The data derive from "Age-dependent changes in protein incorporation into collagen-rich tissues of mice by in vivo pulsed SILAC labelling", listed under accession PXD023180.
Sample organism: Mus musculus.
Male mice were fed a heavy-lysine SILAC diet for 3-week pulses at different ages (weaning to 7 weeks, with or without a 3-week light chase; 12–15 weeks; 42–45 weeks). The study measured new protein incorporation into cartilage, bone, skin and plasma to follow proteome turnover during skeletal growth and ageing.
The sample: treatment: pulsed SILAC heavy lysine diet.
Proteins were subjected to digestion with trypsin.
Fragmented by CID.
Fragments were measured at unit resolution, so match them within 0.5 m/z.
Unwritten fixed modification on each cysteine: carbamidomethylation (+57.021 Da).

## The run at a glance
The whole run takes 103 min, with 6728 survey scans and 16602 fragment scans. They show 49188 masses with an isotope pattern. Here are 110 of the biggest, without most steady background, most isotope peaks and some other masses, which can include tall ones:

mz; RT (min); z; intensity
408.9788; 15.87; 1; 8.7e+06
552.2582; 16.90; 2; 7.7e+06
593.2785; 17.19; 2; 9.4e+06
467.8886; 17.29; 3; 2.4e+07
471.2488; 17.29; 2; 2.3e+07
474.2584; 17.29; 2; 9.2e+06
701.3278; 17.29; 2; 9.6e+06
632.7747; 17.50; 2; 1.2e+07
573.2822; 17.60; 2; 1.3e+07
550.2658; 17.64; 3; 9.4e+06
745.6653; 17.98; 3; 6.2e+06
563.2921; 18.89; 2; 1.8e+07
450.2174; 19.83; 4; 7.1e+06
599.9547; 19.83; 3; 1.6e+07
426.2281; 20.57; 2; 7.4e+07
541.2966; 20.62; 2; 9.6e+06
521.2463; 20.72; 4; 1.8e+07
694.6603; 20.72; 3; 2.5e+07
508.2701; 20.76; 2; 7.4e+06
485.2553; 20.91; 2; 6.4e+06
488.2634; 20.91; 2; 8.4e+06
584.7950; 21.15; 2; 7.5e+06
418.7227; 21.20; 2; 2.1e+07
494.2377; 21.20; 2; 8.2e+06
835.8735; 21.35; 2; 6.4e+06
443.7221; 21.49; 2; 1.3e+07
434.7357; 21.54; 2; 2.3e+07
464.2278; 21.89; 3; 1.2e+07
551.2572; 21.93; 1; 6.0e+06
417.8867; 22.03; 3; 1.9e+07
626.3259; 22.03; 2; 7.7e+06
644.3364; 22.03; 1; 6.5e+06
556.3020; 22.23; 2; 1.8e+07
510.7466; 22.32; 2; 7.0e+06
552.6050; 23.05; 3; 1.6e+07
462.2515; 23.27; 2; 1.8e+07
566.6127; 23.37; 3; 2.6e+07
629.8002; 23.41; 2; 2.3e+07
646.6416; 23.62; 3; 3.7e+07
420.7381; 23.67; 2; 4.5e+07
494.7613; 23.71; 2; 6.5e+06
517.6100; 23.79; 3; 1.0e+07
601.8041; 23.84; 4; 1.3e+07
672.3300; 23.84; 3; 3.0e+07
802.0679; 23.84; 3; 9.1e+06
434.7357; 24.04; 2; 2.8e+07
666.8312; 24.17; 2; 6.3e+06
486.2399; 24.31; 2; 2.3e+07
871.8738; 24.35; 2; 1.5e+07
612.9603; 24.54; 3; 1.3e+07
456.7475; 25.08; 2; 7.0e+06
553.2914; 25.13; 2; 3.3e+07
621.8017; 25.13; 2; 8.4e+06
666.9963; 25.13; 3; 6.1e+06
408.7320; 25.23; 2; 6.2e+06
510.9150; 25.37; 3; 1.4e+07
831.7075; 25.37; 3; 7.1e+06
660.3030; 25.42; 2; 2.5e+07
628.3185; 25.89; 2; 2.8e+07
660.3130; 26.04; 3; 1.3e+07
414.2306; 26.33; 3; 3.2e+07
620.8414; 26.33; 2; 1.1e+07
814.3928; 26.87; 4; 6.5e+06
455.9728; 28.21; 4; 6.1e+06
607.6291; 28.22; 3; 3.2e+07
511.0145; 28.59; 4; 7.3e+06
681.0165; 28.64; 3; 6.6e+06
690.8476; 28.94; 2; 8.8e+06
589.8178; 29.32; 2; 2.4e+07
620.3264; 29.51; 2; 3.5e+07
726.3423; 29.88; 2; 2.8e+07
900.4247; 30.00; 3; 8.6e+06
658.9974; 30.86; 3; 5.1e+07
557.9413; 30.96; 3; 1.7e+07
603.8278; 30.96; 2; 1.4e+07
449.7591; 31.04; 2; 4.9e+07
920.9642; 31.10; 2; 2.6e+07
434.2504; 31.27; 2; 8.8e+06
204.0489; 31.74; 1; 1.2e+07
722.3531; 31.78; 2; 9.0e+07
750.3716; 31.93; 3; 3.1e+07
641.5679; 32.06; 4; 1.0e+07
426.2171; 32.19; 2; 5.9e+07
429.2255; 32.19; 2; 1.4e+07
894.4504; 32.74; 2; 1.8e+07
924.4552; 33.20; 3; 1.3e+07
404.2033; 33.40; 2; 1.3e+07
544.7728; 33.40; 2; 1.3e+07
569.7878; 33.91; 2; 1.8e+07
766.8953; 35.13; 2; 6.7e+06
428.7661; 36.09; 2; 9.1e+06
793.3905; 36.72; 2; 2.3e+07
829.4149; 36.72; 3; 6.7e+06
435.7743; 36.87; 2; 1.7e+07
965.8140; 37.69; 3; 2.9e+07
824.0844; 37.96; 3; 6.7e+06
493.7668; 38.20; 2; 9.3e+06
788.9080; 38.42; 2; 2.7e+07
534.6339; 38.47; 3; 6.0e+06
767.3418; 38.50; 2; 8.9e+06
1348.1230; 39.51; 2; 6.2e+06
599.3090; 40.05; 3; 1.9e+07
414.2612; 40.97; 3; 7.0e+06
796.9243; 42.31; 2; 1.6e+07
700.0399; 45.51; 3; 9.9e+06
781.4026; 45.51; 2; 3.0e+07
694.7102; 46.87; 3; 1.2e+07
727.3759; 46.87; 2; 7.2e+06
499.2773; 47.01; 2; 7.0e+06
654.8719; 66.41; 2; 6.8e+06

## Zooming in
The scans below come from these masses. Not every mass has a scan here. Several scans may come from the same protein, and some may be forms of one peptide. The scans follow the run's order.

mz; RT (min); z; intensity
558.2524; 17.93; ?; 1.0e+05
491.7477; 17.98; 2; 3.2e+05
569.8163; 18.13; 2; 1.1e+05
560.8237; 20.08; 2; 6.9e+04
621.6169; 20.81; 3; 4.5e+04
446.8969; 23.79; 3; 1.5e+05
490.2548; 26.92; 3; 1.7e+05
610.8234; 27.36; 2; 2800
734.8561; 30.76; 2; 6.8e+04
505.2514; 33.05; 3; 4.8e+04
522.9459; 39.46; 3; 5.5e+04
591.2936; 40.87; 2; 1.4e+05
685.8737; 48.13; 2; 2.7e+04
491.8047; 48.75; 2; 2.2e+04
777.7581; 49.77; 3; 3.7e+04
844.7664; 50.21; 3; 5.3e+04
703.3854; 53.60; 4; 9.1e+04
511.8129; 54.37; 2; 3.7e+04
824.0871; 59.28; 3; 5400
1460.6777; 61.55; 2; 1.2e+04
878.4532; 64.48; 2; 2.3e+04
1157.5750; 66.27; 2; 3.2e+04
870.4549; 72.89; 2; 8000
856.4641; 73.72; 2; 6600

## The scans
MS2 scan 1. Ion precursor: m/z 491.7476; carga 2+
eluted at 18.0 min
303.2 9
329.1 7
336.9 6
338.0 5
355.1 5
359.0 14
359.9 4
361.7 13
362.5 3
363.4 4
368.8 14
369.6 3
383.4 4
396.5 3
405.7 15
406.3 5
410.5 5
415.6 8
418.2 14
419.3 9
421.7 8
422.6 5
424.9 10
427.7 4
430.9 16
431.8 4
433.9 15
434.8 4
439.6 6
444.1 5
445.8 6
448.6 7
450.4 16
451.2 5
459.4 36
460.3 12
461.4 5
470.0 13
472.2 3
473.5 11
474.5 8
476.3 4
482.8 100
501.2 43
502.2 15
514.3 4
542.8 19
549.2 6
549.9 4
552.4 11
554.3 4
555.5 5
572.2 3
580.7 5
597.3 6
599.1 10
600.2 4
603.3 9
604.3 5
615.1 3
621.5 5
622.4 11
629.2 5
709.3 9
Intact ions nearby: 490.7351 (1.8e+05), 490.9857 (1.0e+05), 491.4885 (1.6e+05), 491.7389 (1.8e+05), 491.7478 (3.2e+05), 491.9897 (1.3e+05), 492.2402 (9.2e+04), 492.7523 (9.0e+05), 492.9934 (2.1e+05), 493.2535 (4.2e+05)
Proposed peptides:
#1 GDTSGDYK(+6.02)K(+6.02) (confidence 98%)
Fragment matches:
precursor-H2O++: 482.8
y3: 450.4
b5: 418.2
y5: 622.4
y6: 709.3
y3 M+1: 451.2

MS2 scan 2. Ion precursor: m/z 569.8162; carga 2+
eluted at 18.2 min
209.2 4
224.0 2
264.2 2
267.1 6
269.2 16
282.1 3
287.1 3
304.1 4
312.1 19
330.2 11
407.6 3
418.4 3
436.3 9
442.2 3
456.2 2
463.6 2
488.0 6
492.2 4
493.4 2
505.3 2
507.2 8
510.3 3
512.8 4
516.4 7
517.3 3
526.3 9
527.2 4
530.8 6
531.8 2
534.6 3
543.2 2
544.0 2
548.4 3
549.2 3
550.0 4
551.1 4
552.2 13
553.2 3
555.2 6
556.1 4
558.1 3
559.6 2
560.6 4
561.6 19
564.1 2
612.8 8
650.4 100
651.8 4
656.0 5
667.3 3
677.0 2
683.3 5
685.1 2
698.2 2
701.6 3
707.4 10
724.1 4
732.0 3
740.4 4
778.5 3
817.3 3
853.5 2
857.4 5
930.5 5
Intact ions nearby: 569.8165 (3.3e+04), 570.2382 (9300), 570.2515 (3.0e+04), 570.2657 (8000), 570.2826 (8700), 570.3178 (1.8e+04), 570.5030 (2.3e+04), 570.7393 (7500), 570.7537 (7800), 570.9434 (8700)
Proposed peptides:
#1 HALK(+6.02)GAGTDEK(+6.02) (confidence 99%)
Fragment matches:
precursor-NH3++: 561.6
b7-H2O++: 312.1
y5-H2O++: 269.2
y5: 555.2
y7: 683.3
b9: 857.4
y9: 930.5
b2: 209.2
b3-H2O: 304.1
y2: 282.1
y2-H2O: 264.2
b4: 456.2

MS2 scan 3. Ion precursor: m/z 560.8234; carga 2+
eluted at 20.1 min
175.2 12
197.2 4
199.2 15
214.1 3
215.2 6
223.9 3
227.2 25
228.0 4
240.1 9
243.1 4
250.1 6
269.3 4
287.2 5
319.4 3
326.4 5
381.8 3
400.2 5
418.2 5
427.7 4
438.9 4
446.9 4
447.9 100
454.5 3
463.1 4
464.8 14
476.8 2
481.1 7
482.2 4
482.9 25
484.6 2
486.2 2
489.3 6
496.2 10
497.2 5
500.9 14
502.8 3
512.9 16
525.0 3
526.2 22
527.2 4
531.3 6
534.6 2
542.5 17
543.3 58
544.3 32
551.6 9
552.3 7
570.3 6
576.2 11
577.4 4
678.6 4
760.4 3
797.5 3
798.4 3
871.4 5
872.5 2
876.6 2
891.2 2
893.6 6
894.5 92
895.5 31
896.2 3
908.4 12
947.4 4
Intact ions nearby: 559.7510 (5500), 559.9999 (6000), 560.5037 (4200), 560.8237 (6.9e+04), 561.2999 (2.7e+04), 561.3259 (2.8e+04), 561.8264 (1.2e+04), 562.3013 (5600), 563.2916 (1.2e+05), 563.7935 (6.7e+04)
Proposed peptides:
#1 PEPSK(+6.02)SAPAPK(+6.02) (confidence 99%)
Fragment matches:
y9++: 447.9
y9: 894.5
y9 M+1: 895.5
b2: 227.2
a2: 199.2
y6: 576.2
precursor-H2O++: 551.6
y2: 250.1
y5: 489.3
y4-H2O: 400.2
b9: 871.4
y4: 418.2
y8: 797.5
b9 M+1: 872.5

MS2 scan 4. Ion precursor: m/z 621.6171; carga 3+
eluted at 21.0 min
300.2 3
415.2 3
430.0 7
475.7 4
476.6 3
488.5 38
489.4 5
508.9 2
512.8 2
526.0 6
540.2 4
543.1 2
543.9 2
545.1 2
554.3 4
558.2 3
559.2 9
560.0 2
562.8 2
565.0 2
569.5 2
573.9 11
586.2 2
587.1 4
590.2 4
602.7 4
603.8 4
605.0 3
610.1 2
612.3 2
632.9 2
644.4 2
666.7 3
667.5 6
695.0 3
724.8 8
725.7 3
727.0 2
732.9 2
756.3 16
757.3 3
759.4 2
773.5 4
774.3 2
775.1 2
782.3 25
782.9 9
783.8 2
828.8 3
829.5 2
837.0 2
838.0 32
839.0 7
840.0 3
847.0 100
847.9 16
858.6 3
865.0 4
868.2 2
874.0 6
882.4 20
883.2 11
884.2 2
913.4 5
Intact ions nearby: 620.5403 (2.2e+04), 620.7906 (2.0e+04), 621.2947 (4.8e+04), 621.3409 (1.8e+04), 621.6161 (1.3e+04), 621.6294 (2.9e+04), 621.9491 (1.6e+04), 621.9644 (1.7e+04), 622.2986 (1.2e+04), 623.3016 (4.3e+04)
Proposed peptides:
#1 GEP(+15.99)GVRGEDGHP(+15.99)GQEGPR (confidence 35%)
#2 anything else (confidence 65%)
Fragment matches:
y15++: 782.3
y7: 756.3
b9: 913.4
y9++: 475.7
y7 M+1: 757.3
b3: 300.2
y5: 586.2

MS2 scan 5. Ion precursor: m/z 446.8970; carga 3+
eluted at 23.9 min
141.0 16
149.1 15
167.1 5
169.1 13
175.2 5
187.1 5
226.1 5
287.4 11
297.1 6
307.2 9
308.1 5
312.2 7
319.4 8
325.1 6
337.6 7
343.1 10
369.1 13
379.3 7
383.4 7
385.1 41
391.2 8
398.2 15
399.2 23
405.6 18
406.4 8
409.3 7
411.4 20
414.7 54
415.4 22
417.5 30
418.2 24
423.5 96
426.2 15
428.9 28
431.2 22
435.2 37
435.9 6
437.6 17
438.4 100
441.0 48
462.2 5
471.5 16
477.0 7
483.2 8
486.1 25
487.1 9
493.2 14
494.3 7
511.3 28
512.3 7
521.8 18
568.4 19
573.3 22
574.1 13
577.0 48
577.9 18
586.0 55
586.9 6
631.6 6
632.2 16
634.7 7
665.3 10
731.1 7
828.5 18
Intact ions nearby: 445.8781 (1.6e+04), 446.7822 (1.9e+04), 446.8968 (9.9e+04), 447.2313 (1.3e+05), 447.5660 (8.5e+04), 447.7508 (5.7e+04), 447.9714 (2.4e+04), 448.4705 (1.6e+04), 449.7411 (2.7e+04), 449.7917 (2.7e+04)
Proposed peptides:
#1 APQTLPGTSSSHR (confidence 99%)
Fragment matches:
y12+++: 423.5
y11++: 586.0
y8++: 414.7
precursor-H2O+++: 441.0
b5: 511.3
y4: 486.1
b9-H2O++: 418.2
y3: 399.2
y5: 573.3
y10++: 521.8
y8: 828.5
a2: 141.0
y9++: 471.5
b4: 398.2
b5-H2O: 493.2
b2: 169.1
b7: 665.3
y4 M+1: 487.1
y6++: 337.6
b5 M+1: 512.3
y2: 312.2
b3: 297.1
y1: 175.2

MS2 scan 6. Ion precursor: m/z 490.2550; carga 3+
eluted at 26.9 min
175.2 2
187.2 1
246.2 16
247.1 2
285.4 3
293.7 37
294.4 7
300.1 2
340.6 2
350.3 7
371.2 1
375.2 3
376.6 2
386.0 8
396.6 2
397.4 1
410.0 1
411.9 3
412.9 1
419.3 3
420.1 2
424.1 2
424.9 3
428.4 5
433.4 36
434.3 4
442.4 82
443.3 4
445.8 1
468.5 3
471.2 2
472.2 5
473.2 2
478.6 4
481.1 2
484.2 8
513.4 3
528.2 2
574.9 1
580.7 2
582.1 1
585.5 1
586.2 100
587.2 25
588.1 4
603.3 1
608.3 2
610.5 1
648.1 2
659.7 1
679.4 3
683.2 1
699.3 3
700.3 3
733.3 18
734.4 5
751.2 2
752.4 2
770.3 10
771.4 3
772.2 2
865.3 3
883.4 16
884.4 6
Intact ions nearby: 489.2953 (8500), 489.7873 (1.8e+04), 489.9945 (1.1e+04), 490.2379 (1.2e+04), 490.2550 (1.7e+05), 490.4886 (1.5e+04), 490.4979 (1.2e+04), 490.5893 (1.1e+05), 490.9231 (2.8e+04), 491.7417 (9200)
Proposed peptides:
#1 GLRGEP(+15.99)GSLPNAER (confidence 40%)
#2 anything else (confidence 60%)
Fragment matches:
y5: 586.2
b9++: 442.4
y5++: 293.7
b9-H2O++: 433.4
y5 M+1: 587.2
b9: 883.4
b8: 770.3
b8++: 386.0
y6++: 350.3
b9 M+1: 884.4
y4-NH3: 472.2
y6: 699.3
b5: 513.4
y3: 375.2
b8 M+1: 771.4
y1: 175.2

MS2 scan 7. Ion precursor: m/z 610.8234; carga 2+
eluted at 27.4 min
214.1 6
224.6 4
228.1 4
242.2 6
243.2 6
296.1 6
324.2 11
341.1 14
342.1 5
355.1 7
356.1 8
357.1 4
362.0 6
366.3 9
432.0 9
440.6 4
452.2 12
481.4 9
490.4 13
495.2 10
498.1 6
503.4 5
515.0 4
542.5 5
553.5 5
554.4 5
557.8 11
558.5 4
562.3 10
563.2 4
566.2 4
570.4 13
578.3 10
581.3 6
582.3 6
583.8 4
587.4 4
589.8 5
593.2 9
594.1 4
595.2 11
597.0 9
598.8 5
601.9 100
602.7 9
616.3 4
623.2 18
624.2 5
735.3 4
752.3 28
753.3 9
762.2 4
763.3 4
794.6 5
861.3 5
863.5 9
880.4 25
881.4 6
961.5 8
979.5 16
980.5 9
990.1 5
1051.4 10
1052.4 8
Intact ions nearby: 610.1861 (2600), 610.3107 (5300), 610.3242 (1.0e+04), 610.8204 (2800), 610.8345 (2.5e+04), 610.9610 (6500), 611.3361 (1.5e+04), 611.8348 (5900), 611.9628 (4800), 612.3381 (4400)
Proposed peptides: unidentified

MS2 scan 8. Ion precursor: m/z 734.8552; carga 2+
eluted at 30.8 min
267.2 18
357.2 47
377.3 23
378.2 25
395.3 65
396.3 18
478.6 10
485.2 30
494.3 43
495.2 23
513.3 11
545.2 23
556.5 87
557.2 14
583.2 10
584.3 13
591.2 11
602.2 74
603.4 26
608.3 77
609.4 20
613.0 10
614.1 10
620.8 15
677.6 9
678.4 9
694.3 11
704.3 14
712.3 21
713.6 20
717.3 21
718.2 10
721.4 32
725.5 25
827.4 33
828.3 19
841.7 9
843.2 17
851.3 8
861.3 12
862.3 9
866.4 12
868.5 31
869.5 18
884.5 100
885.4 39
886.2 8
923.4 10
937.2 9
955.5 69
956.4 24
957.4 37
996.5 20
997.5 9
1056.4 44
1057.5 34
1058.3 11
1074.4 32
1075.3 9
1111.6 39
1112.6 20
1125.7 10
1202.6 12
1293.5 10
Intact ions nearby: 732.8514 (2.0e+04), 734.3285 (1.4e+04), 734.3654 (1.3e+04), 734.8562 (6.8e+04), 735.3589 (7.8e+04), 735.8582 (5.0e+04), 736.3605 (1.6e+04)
Proposed peptides:
#1 EVDEQM(+15.99)LNVQNK(+6.02) (confidence 99%)
Fragment matches:
y5: 608.3
y3: 395.3
b9-H2O: 1056.4
y4: 494.3
b8-H2O: 957.4
b9-H2O M+1: 1057.5
y6: 721.4
b9: 1074.4
y7: 868.5
y3-NH3: 378.2
y3-H2O: 377.3
y5 M+1: 609.4
y8: 996.5
y3 M+1: 396.3
y2: 267.2
y7 M+1: 869.5
y10++: 620.8
b5-NH3: 584.3
b7: 861.3
b10: 1202.6
b5-H2O: 583.2
y9: 1125.7
b9 M+1: 1075.3
y8 M+1: 997.5

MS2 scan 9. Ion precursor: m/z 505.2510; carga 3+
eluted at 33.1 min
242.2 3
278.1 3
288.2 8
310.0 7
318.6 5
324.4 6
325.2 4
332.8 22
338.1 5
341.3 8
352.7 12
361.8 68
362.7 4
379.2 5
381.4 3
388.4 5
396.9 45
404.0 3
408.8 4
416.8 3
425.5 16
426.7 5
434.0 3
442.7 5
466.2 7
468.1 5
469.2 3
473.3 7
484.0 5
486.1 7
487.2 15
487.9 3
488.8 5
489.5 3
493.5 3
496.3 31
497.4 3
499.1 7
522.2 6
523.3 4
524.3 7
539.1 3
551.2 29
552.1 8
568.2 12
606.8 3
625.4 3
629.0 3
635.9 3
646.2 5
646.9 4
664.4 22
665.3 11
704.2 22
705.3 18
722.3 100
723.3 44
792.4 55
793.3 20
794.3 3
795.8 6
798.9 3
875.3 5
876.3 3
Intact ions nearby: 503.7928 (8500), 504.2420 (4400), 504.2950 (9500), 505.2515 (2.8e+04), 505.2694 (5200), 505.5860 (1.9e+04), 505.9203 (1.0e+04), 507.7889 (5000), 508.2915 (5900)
Proposed peptides:
#1 HQLDGLQPGTEYR (confidence 99%)
Fragment matches:
y6: 722.3
y6++: 361.8
b7: 792.4
b7++: 396.9
y6 M+1: 723.3
b5: 551.2
b6: 664.4
b6++: 332.8
b7 M+1: 793.3
y7++: 425.5
y4: 568.2
y6-H2O++: 352.7
b6 M+1: 665.3
b5 M+1: 552.1
b10++: 524.3
b3: 379.2

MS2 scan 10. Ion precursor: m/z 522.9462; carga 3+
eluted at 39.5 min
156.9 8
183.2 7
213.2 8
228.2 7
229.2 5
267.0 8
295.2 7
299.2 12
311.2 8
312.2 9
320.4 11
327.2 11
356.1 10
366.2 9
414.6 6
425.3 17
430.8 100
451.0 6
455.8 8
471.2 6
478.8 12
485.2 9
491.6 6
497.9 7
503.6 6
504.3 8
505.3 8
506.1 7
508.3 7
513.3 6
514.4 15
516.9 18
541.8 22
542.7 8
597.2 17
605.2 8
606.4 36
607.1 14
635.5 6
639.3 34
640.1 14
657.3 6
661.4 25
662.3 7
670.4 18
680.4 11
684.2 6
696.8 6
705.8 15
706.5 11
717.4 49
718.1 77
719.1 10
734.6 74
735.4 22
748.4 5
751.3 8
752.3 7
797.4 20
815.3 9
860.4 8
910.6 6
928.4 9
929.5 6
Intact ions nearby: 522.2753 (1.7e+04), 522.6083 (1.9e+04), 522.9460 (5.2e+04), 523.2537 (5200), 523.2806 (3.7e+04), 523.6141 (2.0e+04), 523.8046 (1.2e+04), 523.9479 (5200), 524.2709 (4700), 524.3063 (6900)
Proposed peptides:
#1 VGAQEGDASILTIHR (confidence 99%)
Fragment matches:
y14++: 734.6
y11++: 606.4
y5: 639.3
y12-H2O++: 661.4
y10++: 541.8
y12++: 670.4
precursor-H2O+++: 516.9
y3: 425.3
y13++: 705.8
y5 M+1: 640.1
y5++ or b7-H2O++: 320.4
b4: 356.1
y2: 312.2
b10: 928.4
b5: 485.2
b9: 815.3
y3++: 213.2
b3: 228.2
y4-H2O: 508.3
y8: 910.6
b7: 657.3
y9++: 513.3
b10 M+1: 929.5

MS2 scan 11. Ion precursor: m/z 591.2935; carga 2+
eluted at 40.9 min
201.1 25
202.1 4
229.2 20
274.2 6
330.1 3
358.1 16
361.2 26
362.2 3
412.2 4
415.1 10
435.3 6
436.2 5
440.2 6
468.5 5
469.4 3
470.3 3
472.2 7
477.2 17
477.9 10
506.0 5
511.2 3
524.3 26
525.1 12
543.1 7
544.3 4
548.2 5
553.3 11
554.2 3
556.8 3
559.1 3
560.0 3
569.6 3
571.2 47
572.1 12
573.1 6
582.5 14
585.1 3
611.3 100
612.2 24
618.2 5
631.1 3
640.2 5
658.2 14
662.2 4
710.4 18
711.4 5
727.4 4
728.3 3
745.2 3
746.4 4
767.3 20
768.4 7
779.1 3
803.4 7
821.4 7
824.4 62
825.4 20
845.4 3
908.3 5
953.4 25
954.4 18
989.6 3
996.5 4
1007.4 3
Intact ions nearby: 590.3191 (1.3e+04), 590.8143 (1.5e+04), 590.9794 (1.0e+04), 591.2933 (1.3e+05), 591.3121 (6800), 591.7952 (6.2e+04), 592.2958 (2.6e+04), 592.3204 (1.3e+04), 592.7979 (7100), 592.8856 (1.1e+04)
Proposed peptides:
#1 DLEGGVSYSVR (confidence 99%)
Fragment matches:
y5: 611.3
y8: 824.4
b6: 571.2
y4: 524.3
y3: 361.2
y9: 953.4
a2: 201.1
y5 M+1: 612.2
y7: 767.3
y8 M+1: 825.4
b2: 229.2
y9 M+1: 954.4
y6: 710.4
y9++: 477.2
b3: 358.1
b7: 658.2
precursor-H2O++: 582.5
y4 M+1: 525.1
b6 M+1: 572.1
b6-H2O: 553.3
b4: 415.1
b8: 821.4
y7 M+1: 768.4
b5: 472.2
b8-H2O: 803.4
y2: 274.2
y6 M+1: 711.4
b7-H2O: 640.2
b10: 1007.4
y3 M+1: 362.2
b6-H2O M+1: 554.2
a3: 330.1

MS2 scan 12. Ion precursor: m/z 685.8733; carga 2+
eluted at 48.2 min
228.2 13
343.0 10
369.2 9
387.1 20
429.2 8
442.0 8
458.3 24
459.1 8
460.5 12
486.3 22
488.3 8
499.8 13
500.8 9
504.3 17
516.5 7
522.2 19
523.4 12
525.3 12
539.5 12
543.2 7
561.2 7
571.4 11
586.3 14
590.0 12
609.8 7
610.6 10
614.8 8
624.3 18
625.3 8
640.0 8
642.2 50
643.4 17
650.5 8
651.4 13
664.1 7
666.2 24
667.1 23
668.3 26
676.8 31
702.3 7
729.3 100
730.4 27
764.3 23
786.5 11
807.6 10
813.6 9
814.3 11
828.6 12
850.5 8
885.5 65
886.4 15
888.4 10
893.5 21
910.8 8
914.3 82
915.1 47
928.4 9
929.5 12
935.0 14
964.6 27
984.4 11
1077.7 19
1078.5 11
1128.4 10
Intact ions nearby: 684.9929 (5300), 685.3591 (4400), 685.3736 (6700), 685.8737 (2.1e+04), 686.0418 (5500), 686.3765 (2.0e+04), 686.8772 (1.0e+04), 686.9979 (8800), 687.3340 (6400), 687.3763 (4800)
Proposed peptides:
#1 VTWVGVPGATSYK(+6.02) (confidence 99%)
Fragment matches:
y7: 729.3
y9: 885.5
b6: 642.2
precursor-H2O++: 676.8
y7 M+1: 730.4
a4: 458.3
b4: 486.3
b3: 387.1
b6-H2O: 624.3
b6 M+1: 643.4
y4: 504.3
y9 M+1: 886.4
b5-H2O: 525.3
y8: 828.6
y10: 984.4
b3-H2O: 369.2
b6-H2O M+1: 625.3
b5: 543.2

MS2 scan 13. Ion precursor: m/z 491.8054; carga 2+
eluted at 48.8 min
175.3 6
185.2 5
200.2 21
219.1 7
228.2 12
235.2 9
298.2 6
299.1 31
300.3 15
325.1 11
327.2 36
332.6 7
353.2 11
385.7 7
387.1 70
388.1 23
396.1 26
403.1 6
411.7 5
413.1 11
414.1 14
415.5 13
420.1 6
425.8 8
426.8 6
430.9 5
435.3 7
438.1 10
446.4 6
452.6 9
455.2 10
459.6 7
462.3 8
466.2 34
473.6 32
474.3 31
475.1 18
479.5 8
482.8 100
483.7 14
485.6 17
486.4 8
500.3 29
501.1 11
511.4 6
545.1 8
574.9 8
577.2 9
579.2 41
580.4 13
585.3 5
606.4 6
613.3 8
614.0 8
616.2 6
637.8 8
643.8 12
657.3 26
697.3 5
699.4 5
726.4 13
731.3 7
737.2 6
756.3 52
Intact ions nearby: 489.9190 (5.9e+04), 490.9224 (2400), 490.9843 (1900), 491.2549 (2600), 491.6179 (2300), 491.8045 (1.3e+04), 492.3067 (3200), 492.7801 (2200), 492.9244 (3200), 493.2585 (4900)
Proposed peptides:
#1 QQILLSFK(+6.02) (confidence 98%)
Fragment matches:
precursor-H2O++: 482.8
y3: 387.1
y4: 500.3
y3 M+1: 388.1
y6: 726.4
b3-NH3: 353.2
y5: 613.3

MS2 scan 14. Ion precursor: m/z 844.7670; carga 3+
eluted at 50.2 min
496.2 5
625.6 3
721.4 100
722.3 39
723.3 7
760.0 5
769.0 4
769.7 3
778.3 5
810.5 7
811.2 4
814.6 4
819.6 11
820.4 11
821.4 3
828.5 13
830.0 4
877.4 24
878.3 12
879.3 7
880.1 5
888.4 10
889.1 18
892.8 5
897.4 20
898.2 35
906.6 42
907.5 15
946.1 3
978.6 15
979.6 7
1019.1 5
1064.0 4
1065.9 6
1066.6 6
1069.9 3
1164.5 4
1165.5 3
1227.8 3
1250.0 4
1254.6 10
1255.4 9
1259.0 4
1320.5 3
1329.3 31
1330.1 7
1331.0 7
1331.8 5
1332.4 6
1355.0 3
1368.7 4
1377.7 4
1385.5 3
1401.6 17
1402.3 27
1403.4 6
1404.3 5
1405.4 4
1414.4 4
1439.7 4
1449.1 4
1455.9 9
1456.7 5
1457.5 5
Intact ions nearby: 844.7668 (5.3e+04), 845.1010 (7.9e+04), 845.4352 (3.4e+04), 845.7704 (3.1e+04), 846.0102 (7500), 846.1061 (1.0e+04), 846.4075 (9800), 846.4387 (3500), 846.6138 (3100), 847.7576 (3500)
Proposed peptides:
#1 VHLTQAGSSSVSITWTGVPGATGYR (confidence 90%)
Fragment matches:
y7: 721.4
b18++: 906.6
y7 M+1: 722.3
y9: 877.4
b18-H2O++: 897.4
y10: 978.6
b16++: 828.5
y9 M+1: 878.3
b16-H2O++: 819.6
y10 M+1: 979.6
b21++: 1019.1
y4: 496.2
b14: 1368.7
y11: 1164.5
y11 M+1: 1165.5

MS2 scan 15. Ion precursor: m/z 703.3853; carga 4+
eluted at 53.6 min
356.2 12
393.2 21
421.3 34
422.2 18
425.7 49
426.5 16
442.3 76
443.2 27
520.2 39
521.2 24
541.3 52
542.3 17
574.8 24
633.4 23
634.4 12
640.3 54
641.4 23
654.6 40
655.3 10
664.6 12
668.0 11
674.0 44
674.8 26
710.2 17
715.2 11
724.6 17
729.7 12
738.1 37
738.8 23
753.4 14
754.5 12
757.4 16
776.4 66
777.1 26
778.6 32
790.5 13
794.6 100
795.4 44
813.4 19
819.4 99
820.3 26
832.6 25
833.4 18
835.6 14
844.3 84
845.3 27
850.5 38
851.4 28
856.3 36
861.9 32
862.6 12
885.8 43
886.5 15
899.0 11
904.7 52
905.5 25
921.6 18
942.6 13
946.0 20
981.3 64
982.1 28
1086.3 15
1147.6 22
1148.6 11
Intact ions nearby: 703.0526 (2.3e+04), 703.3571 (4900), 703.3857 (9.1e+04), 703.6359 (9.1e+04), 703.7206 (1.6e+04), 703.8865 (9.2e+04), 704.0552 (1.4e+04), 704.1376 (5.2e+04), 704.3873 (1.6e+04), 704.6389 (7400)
Proposed peptides:
#1 VGAQEGDASILTIHRDPEAPLVVPGLR (confidence 99%)
Fragment matches:
y23+++: 819.4
y4: 442.3
y22+++: 776.4
b19++: 981.3
y6: 640.3
y26+++: 904.7
y5: 541.3
y16++ or y25+++: 885.8
b19+++: 654.6
y8: 850.5
y24+++: 861.9
y14++: 778.6
y4 M+1: 443.2
b16++ or y8-H2O: 832.6
y6 M+1: 641.4
y11: 1147.6
b18++: 946.0
y9: 921.6
y13++ or b8-H2O: 710.2
b21+++: 724.6
y21+++ or b22+++: 757.4
b21++: 1086.3
y7: 753.4
b4: 356.2
y11 M+1: 1148.6

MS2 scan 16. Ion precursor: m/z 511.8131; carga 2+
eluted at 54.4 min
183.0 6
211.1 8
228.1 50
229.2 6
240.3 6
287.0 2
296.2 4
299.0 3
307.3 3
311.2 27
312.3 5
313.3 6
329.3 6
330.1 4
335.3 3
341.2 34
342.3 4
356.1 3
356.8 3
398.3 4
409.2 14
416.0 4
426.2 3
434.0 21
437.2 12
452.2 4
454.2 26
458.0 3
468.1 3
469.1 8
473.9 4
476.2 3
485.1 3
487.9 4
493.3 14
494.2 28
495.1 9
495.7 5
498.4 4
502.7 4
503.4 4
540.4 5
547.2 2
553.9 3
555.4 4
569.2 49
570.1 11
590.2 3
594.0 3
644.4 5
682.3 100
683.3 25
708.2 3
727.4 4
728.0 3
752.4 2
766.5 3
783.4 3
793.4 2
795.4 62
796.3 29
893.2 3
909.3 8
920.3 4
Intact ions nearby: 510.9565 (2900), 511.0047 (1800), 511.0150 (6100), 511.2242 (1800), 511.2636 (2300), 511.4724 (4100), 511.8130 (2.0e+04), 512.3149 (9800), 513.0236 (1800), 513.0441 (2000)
Proposed peptides:
#1 LNILDTLSK(+6.02) (confidence 99%)
Fragment matches:
y6: 682.3
y7: 795.4
b2: 228.1
y5: 569.2
b3: 341.2
y7 M+1: 796.3
y4 or b4: 454.2
y6 M+1: 683.3
b4-NH3 or y4-NH3: 437.2
y5 M+1: 570.1
b2-NH3: 211.1
b7: 783.4
y3-H2O: 335.3
b7-NH3: 766.5

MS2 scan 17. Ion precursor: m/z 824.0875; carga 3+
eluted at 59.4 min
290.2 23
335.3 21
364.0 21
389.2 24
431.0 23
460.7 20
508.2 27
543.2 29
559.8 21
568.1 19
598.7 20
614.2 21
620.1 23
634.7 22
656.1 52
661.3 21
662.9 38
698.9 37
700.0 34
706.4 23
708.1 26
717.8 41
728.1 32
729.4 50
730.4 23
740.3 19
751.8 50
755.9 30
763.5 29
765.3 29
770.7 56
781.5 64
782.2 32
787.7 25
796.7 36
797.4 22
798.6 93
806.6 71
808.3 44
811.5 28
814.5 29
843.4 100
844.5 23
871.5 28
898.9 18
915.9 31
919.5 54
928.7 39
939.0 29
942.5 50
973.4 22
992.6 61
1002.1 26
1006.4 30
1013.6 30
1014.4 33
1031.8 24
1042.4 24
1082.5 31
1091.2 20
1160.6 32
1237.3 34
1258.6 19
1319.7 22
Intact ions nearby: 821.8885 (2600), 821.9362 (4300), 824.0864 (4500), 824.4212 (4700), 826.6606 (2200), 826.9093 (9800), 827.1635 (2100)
Proposed peptides:
#1 RLAPGTDPIQNFFAVDNGPGLDR (confidence 90%)
Fragment matches:
y8: 843.4
b12++: 656.1
b13++: 729.4
y9: 942.5
b8: 808.3
y11: 1160.6
b14-H2O++: 755.9
y10: 1013.6
b19++: 1006.4
b15++: 814.5
b14++: 765.3
y8 M+1: 844.5
y2: 290.2
y6: 614.2
b21++: 1091.2

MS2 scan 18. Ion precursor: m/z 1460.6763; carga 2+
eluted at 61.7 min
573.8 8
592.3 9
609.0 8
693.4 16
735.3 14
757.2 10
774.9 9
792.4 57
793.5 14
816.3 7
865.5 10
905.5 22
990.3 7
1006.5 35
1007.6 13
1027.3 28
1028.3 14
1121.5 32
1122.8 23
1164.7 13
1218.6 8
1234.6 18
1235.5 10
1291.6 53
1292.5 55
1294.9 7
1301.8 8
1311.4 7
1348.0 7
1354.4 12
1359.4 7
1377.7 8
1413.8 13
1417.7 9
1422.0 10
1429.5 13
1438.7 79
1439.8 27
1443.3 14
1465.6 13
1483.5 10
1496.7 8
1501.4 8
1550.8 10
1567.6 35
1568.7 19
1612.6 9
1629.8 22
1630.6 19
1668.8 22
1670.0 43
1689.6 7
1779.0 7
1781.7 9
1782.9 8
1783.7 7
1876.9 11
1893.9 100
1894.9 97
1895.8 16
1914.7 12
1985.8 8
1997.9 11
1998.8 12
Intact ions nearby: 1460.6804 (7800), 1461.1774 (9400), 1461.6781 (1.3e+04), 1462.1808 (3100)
Proposed peptides:
#1 FATVQYSDDPQTEFGLDTLGSGSDTIR (confidence 90%)
Fragment matches:
y18: 1893.9
y18 M+1: 1894.9
y14: 1438.7
y8: 792.4
y13: 1291.6
y15: 1567.6
y10: 1006.5
y11: 1121.5
b9: 1027.3
y14 M+1: 1439.8
b14: 1629.8
y9: 905.5
y16: 1668.8
y15 M+1: 1568.7
y12: 1234.6
b6-NH3: 693.4
y7: 735.3
y8 M+1: 793.5
b9 M+1: 1028.3
b13-NH3: 1465.6
y10 M+1: 1007.6
b18-H2O M+1: 1998.8
b17: 1914.7
y18-NH3: 1876.9
b18-H2O: 1997.9
b14-NH3: 1612.6
y17-H2O: 1779.0

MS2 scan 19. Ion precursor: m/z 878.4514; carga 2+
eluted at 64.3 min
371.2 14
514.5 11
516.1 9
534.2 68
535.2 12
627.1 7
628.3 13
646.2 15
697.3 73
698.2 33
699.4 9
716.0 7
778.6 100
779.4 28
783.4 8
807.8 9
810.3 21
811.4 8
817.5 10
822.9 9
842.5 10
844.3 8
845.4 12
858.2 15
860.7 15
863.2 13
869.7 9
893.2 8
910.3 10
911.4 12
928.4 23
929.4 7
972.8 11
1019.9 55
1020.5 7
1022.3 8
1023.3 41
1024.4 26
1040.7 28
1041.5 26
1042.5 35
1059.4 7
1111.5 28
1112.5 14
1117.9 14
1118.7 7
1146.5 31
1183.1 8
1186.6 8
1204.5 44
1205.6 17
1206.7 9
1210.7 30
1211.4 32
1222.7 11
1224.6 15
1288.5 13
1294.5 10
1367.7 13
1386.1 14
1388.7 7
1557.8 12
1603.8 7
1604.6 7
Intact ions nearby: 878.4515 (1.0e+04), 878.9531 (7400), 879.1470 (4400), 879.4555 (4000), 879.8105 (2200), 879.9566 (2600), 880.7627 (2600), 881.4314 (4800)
Proposed peptides:
#1 SIPAYLAETLYYAM(+15.99)K(+6.02) (confidence 99%)
Fragment matches:
y13++: 778.6
y5: 697.3
y4: 534.2
b11-H2O: 1204.5
y5 M+1: 698.2
y8: 1040.7
y9: 1111.5
b9-H2O: 928.4
y6: 810.3
b11-H2O M+1: 1205.6
y10: 1224.6
y3: 371.2
y9 M+1: 1112.5
b12-H2O: 1367.7
y7: 911.4
b8: 845.4
y4 M+1: 535.2
b11: 1222.7
a8: 817.5
precursor-H2O++: 869.7
y6 M+1: 811.4
b6-H2O: 627.1
b14: 1603.8
b9-H2O M+1: 929.4
b14 M+1: 1604.6
b10: 1059.4

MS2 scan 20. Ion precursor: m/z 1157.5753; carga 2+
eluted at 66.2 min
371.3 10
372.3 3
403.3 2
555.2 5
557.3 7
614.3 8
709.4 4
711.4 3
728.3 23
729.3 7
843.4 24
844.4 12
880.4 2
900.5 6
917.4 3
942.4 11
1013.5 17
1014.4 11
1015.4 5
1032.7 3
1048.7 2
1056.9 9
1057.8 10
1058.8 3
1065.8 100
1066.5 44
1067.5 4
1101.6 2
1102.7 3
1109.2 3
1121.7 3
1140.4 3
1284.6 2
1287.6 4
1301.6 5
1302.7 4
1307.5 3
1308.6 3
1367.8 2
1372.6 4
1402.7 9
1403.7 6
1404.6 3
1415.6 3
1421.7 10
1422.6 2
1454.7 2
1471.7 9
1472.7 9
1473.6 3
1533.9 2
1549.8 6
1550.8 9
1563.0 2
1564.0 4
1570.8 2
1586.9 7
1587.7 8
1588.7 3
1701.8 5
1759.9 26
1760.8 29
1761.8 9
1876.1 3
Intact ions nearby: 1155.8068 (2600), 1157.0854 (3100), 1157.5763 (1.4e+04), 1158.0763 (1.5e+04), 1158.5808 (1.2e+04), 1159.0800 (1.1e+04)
Against scan 17, this peptide measures about 156.10 Da lighter. Recurring here: scan 17's y6, y8, y9 and y10.
Proposed peptides:
#1 LAPGTDPIQNFFAVDNGPGLDR (confidence 99%)
Fragment matches:
y20++: 1065.8
y16 M+1: 1760.8
y16: 1759.9
y8: 843.4
y7: 728.3
y10: 1013.5
y8 M+1: 844.4
y9: 942.4
y10 M+1: 1014.4
y13: 1421.7
b14: 1471.7
b14 M+1: 1472.7
y6: 614.3
b15 M+1: 1587.7
b15: 1586.9
y7 M+1: 729.3
y5: 557.3
y14: 1549.8
b12: 1301.6
b6: 555.2
b13: 1372.6
b12 M+1: 1302.7
y12: 1307.5
y12 M+1: 1308.6
y16++: 880.4
b12-NH3: 1284.6
y13 M+1: 1422.6
b14-NH3: 1454.7
y3: 403.3

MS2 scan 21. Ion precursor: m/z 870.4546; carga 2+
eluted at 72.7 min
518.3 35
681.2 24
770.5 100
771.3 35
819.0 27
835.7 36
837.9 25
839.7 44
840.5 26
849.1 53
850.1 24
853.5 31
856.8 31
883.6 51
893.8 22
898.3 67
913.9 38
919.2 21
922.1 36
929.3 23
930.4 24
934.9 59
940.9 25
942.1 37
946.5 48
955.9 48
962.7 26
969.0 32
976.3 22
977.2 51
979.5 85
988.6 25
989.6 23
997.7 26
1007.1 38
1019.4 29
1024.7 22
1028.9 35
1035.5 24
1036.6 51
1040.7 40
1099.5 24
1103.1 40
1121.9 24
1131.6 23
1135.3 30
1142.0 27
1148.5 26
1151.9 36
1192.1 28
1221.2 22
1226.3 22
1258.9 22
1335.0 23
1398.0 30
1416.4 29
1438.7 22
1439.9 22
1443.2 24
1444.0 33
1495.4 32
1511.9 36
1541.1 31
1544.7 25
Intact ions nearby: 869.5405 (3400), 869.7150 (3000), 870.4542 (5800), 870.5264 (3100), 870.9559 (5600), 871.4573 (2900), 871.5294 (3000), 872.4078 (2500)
Proposed peptides:
#1 SIPAYLAETLYYAMK(+6.02) (confidence 40%)
#2 anything else (confidence 60%)
Fragment matches:
y13++: 770.5
b9: 946.5
y4: 518.3
y5: 681.2
b13-H2O: 1438.7
y8: 1024.7

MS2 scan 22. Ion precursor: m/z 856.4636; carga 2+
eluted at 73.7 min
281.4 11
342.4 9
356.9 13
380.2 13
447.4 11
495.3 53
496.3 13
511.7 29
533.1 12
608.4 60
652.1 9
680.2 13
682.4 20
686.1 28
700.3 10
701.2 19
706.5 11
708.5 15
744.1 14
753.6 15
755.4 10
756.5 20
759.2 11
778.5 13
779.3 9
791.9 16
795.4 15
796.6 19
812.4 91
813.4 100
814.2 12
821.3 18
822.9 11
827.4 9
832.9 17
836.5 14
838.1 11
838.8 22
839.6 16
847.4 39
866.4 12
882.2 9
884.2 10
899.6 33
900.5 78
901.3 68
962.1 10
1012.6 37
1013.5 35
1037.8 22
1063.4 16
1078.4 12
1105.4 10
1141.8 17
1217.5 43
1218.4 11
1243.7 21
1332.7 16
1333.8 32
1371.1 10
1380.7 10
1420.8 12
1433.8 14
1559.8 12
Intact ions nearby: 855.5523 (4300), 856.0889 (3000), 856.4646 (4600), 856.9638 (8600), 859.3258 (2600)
Proposed peptides:
#1 DLLQTELSGFLDVQK(+6.02) (confidence 99%)
Fragment matches:
b7: 813.4
y7: 812.4
b8: 900.5
y5: 608.4
y4: 495.3
b11: 1217.5
precursor-H2O++: 847.4
y9: 1012.6
y8: 899.6
y12++: 686.1
b6-H2O: 682.4
y10: 1141.8
b12: 1332.7
b7-H2O or y7-NH3: 795.4
y3: 380.2
y4 M+1: 496.3
b14: 1559.8
b11 M+1: 1218.4
b6: 700.3
y6: 755.4

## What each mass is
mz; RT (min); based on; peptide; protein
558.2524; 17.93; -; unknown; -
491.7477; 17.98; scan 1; GDTSGDYK(+6.02)K(+6.02); Anxa5
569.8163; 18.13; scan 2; HALK(+6.02)GAGTDEK(+6.02); Anxa5
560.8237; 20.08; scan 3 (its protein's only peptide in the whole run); PEPSK(+6.02)SAPAPK(+6.02); H2bc3 (rests on one peptide)
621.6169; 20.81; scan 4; GEP(+15.99)GVRGEDGHP(+15.99)GQEGPR (only a guess); Col7a1, if the peptide is right
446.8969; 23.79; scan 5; APQTLPGTSSSHR; Col7a1
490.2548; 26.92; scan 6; GLRGEP(+15.99)GSLPNAER (only a guess); Col7a1, if the peptide is right
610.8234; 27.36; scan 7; unknown; -
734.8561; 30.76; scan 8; EVDEQM(+15.99)LNVQNK(+6.02); Tubb5 (or a close relative)
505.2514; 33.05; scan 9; HQLDGLQPGTEYR; Col7a1
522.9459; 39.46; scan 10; VGAQEGDASILTIHR; Col7a1
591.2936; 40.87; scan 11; DLEGGVSYSVR; Col7a1
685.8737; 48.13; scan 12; VTWVGVPGATSYK(+6.02); Col7a1
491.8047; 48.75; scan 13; QQILLSFK(+6.02); Anxa11
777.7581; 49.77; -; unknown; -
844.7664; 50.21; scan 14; VHLTQAGSSSVSITWTGVPGATGYR; Col7a1
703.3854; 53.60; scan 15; VGAQEGDASILTIHRDPEAPLVVPGLR; Col7a1
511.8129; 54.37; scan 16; LNILDTLSK(+6.02); Psmd2
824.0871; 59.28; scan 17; RLAPGTDPIQNFFAVDNGPGLDR; Col7a1
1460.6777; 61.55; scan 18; FATVQYSDDPQTEFGLDTLGSGSDTIR; Col7a1
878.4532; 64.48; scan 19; SIPAYLAETLYYAM(+15.99)K(+6.02); Anxa5
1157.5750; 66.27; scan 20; LAPGTDPIQNFFAVDNGPGLDR; Col7a1
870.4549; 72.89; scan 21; SIPAYLAETLYYAMK(+6.02) (only a guess); Anxa5, if the peptide is right
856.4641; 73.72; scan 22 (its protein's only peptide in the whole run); DLLQTELSGFLDVQK(+6.02); S100a1 (rests on one peptide)

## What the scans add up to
- Scans 1, 2 and 19: 3 peptides of Annexin A5 (Anxa5, P48036). These scans cover residues 96-106, 244-258 and 300-308 of its 319 residues. Scan 21 may belong here too.
- Scans 5, 9, 10, 11, 12, 14, 15, 17, 18 and 20: 10 peptides of Collagen alpha-1(VII) chain (Col7a1, Q63870). These scans cover residues 80-106, 470-482, 580-606, 693-717, 795-807, 834-844, 1003-1015 and 1203-1225 of its 2944 residues. Scans 4 and 6 may belong here too.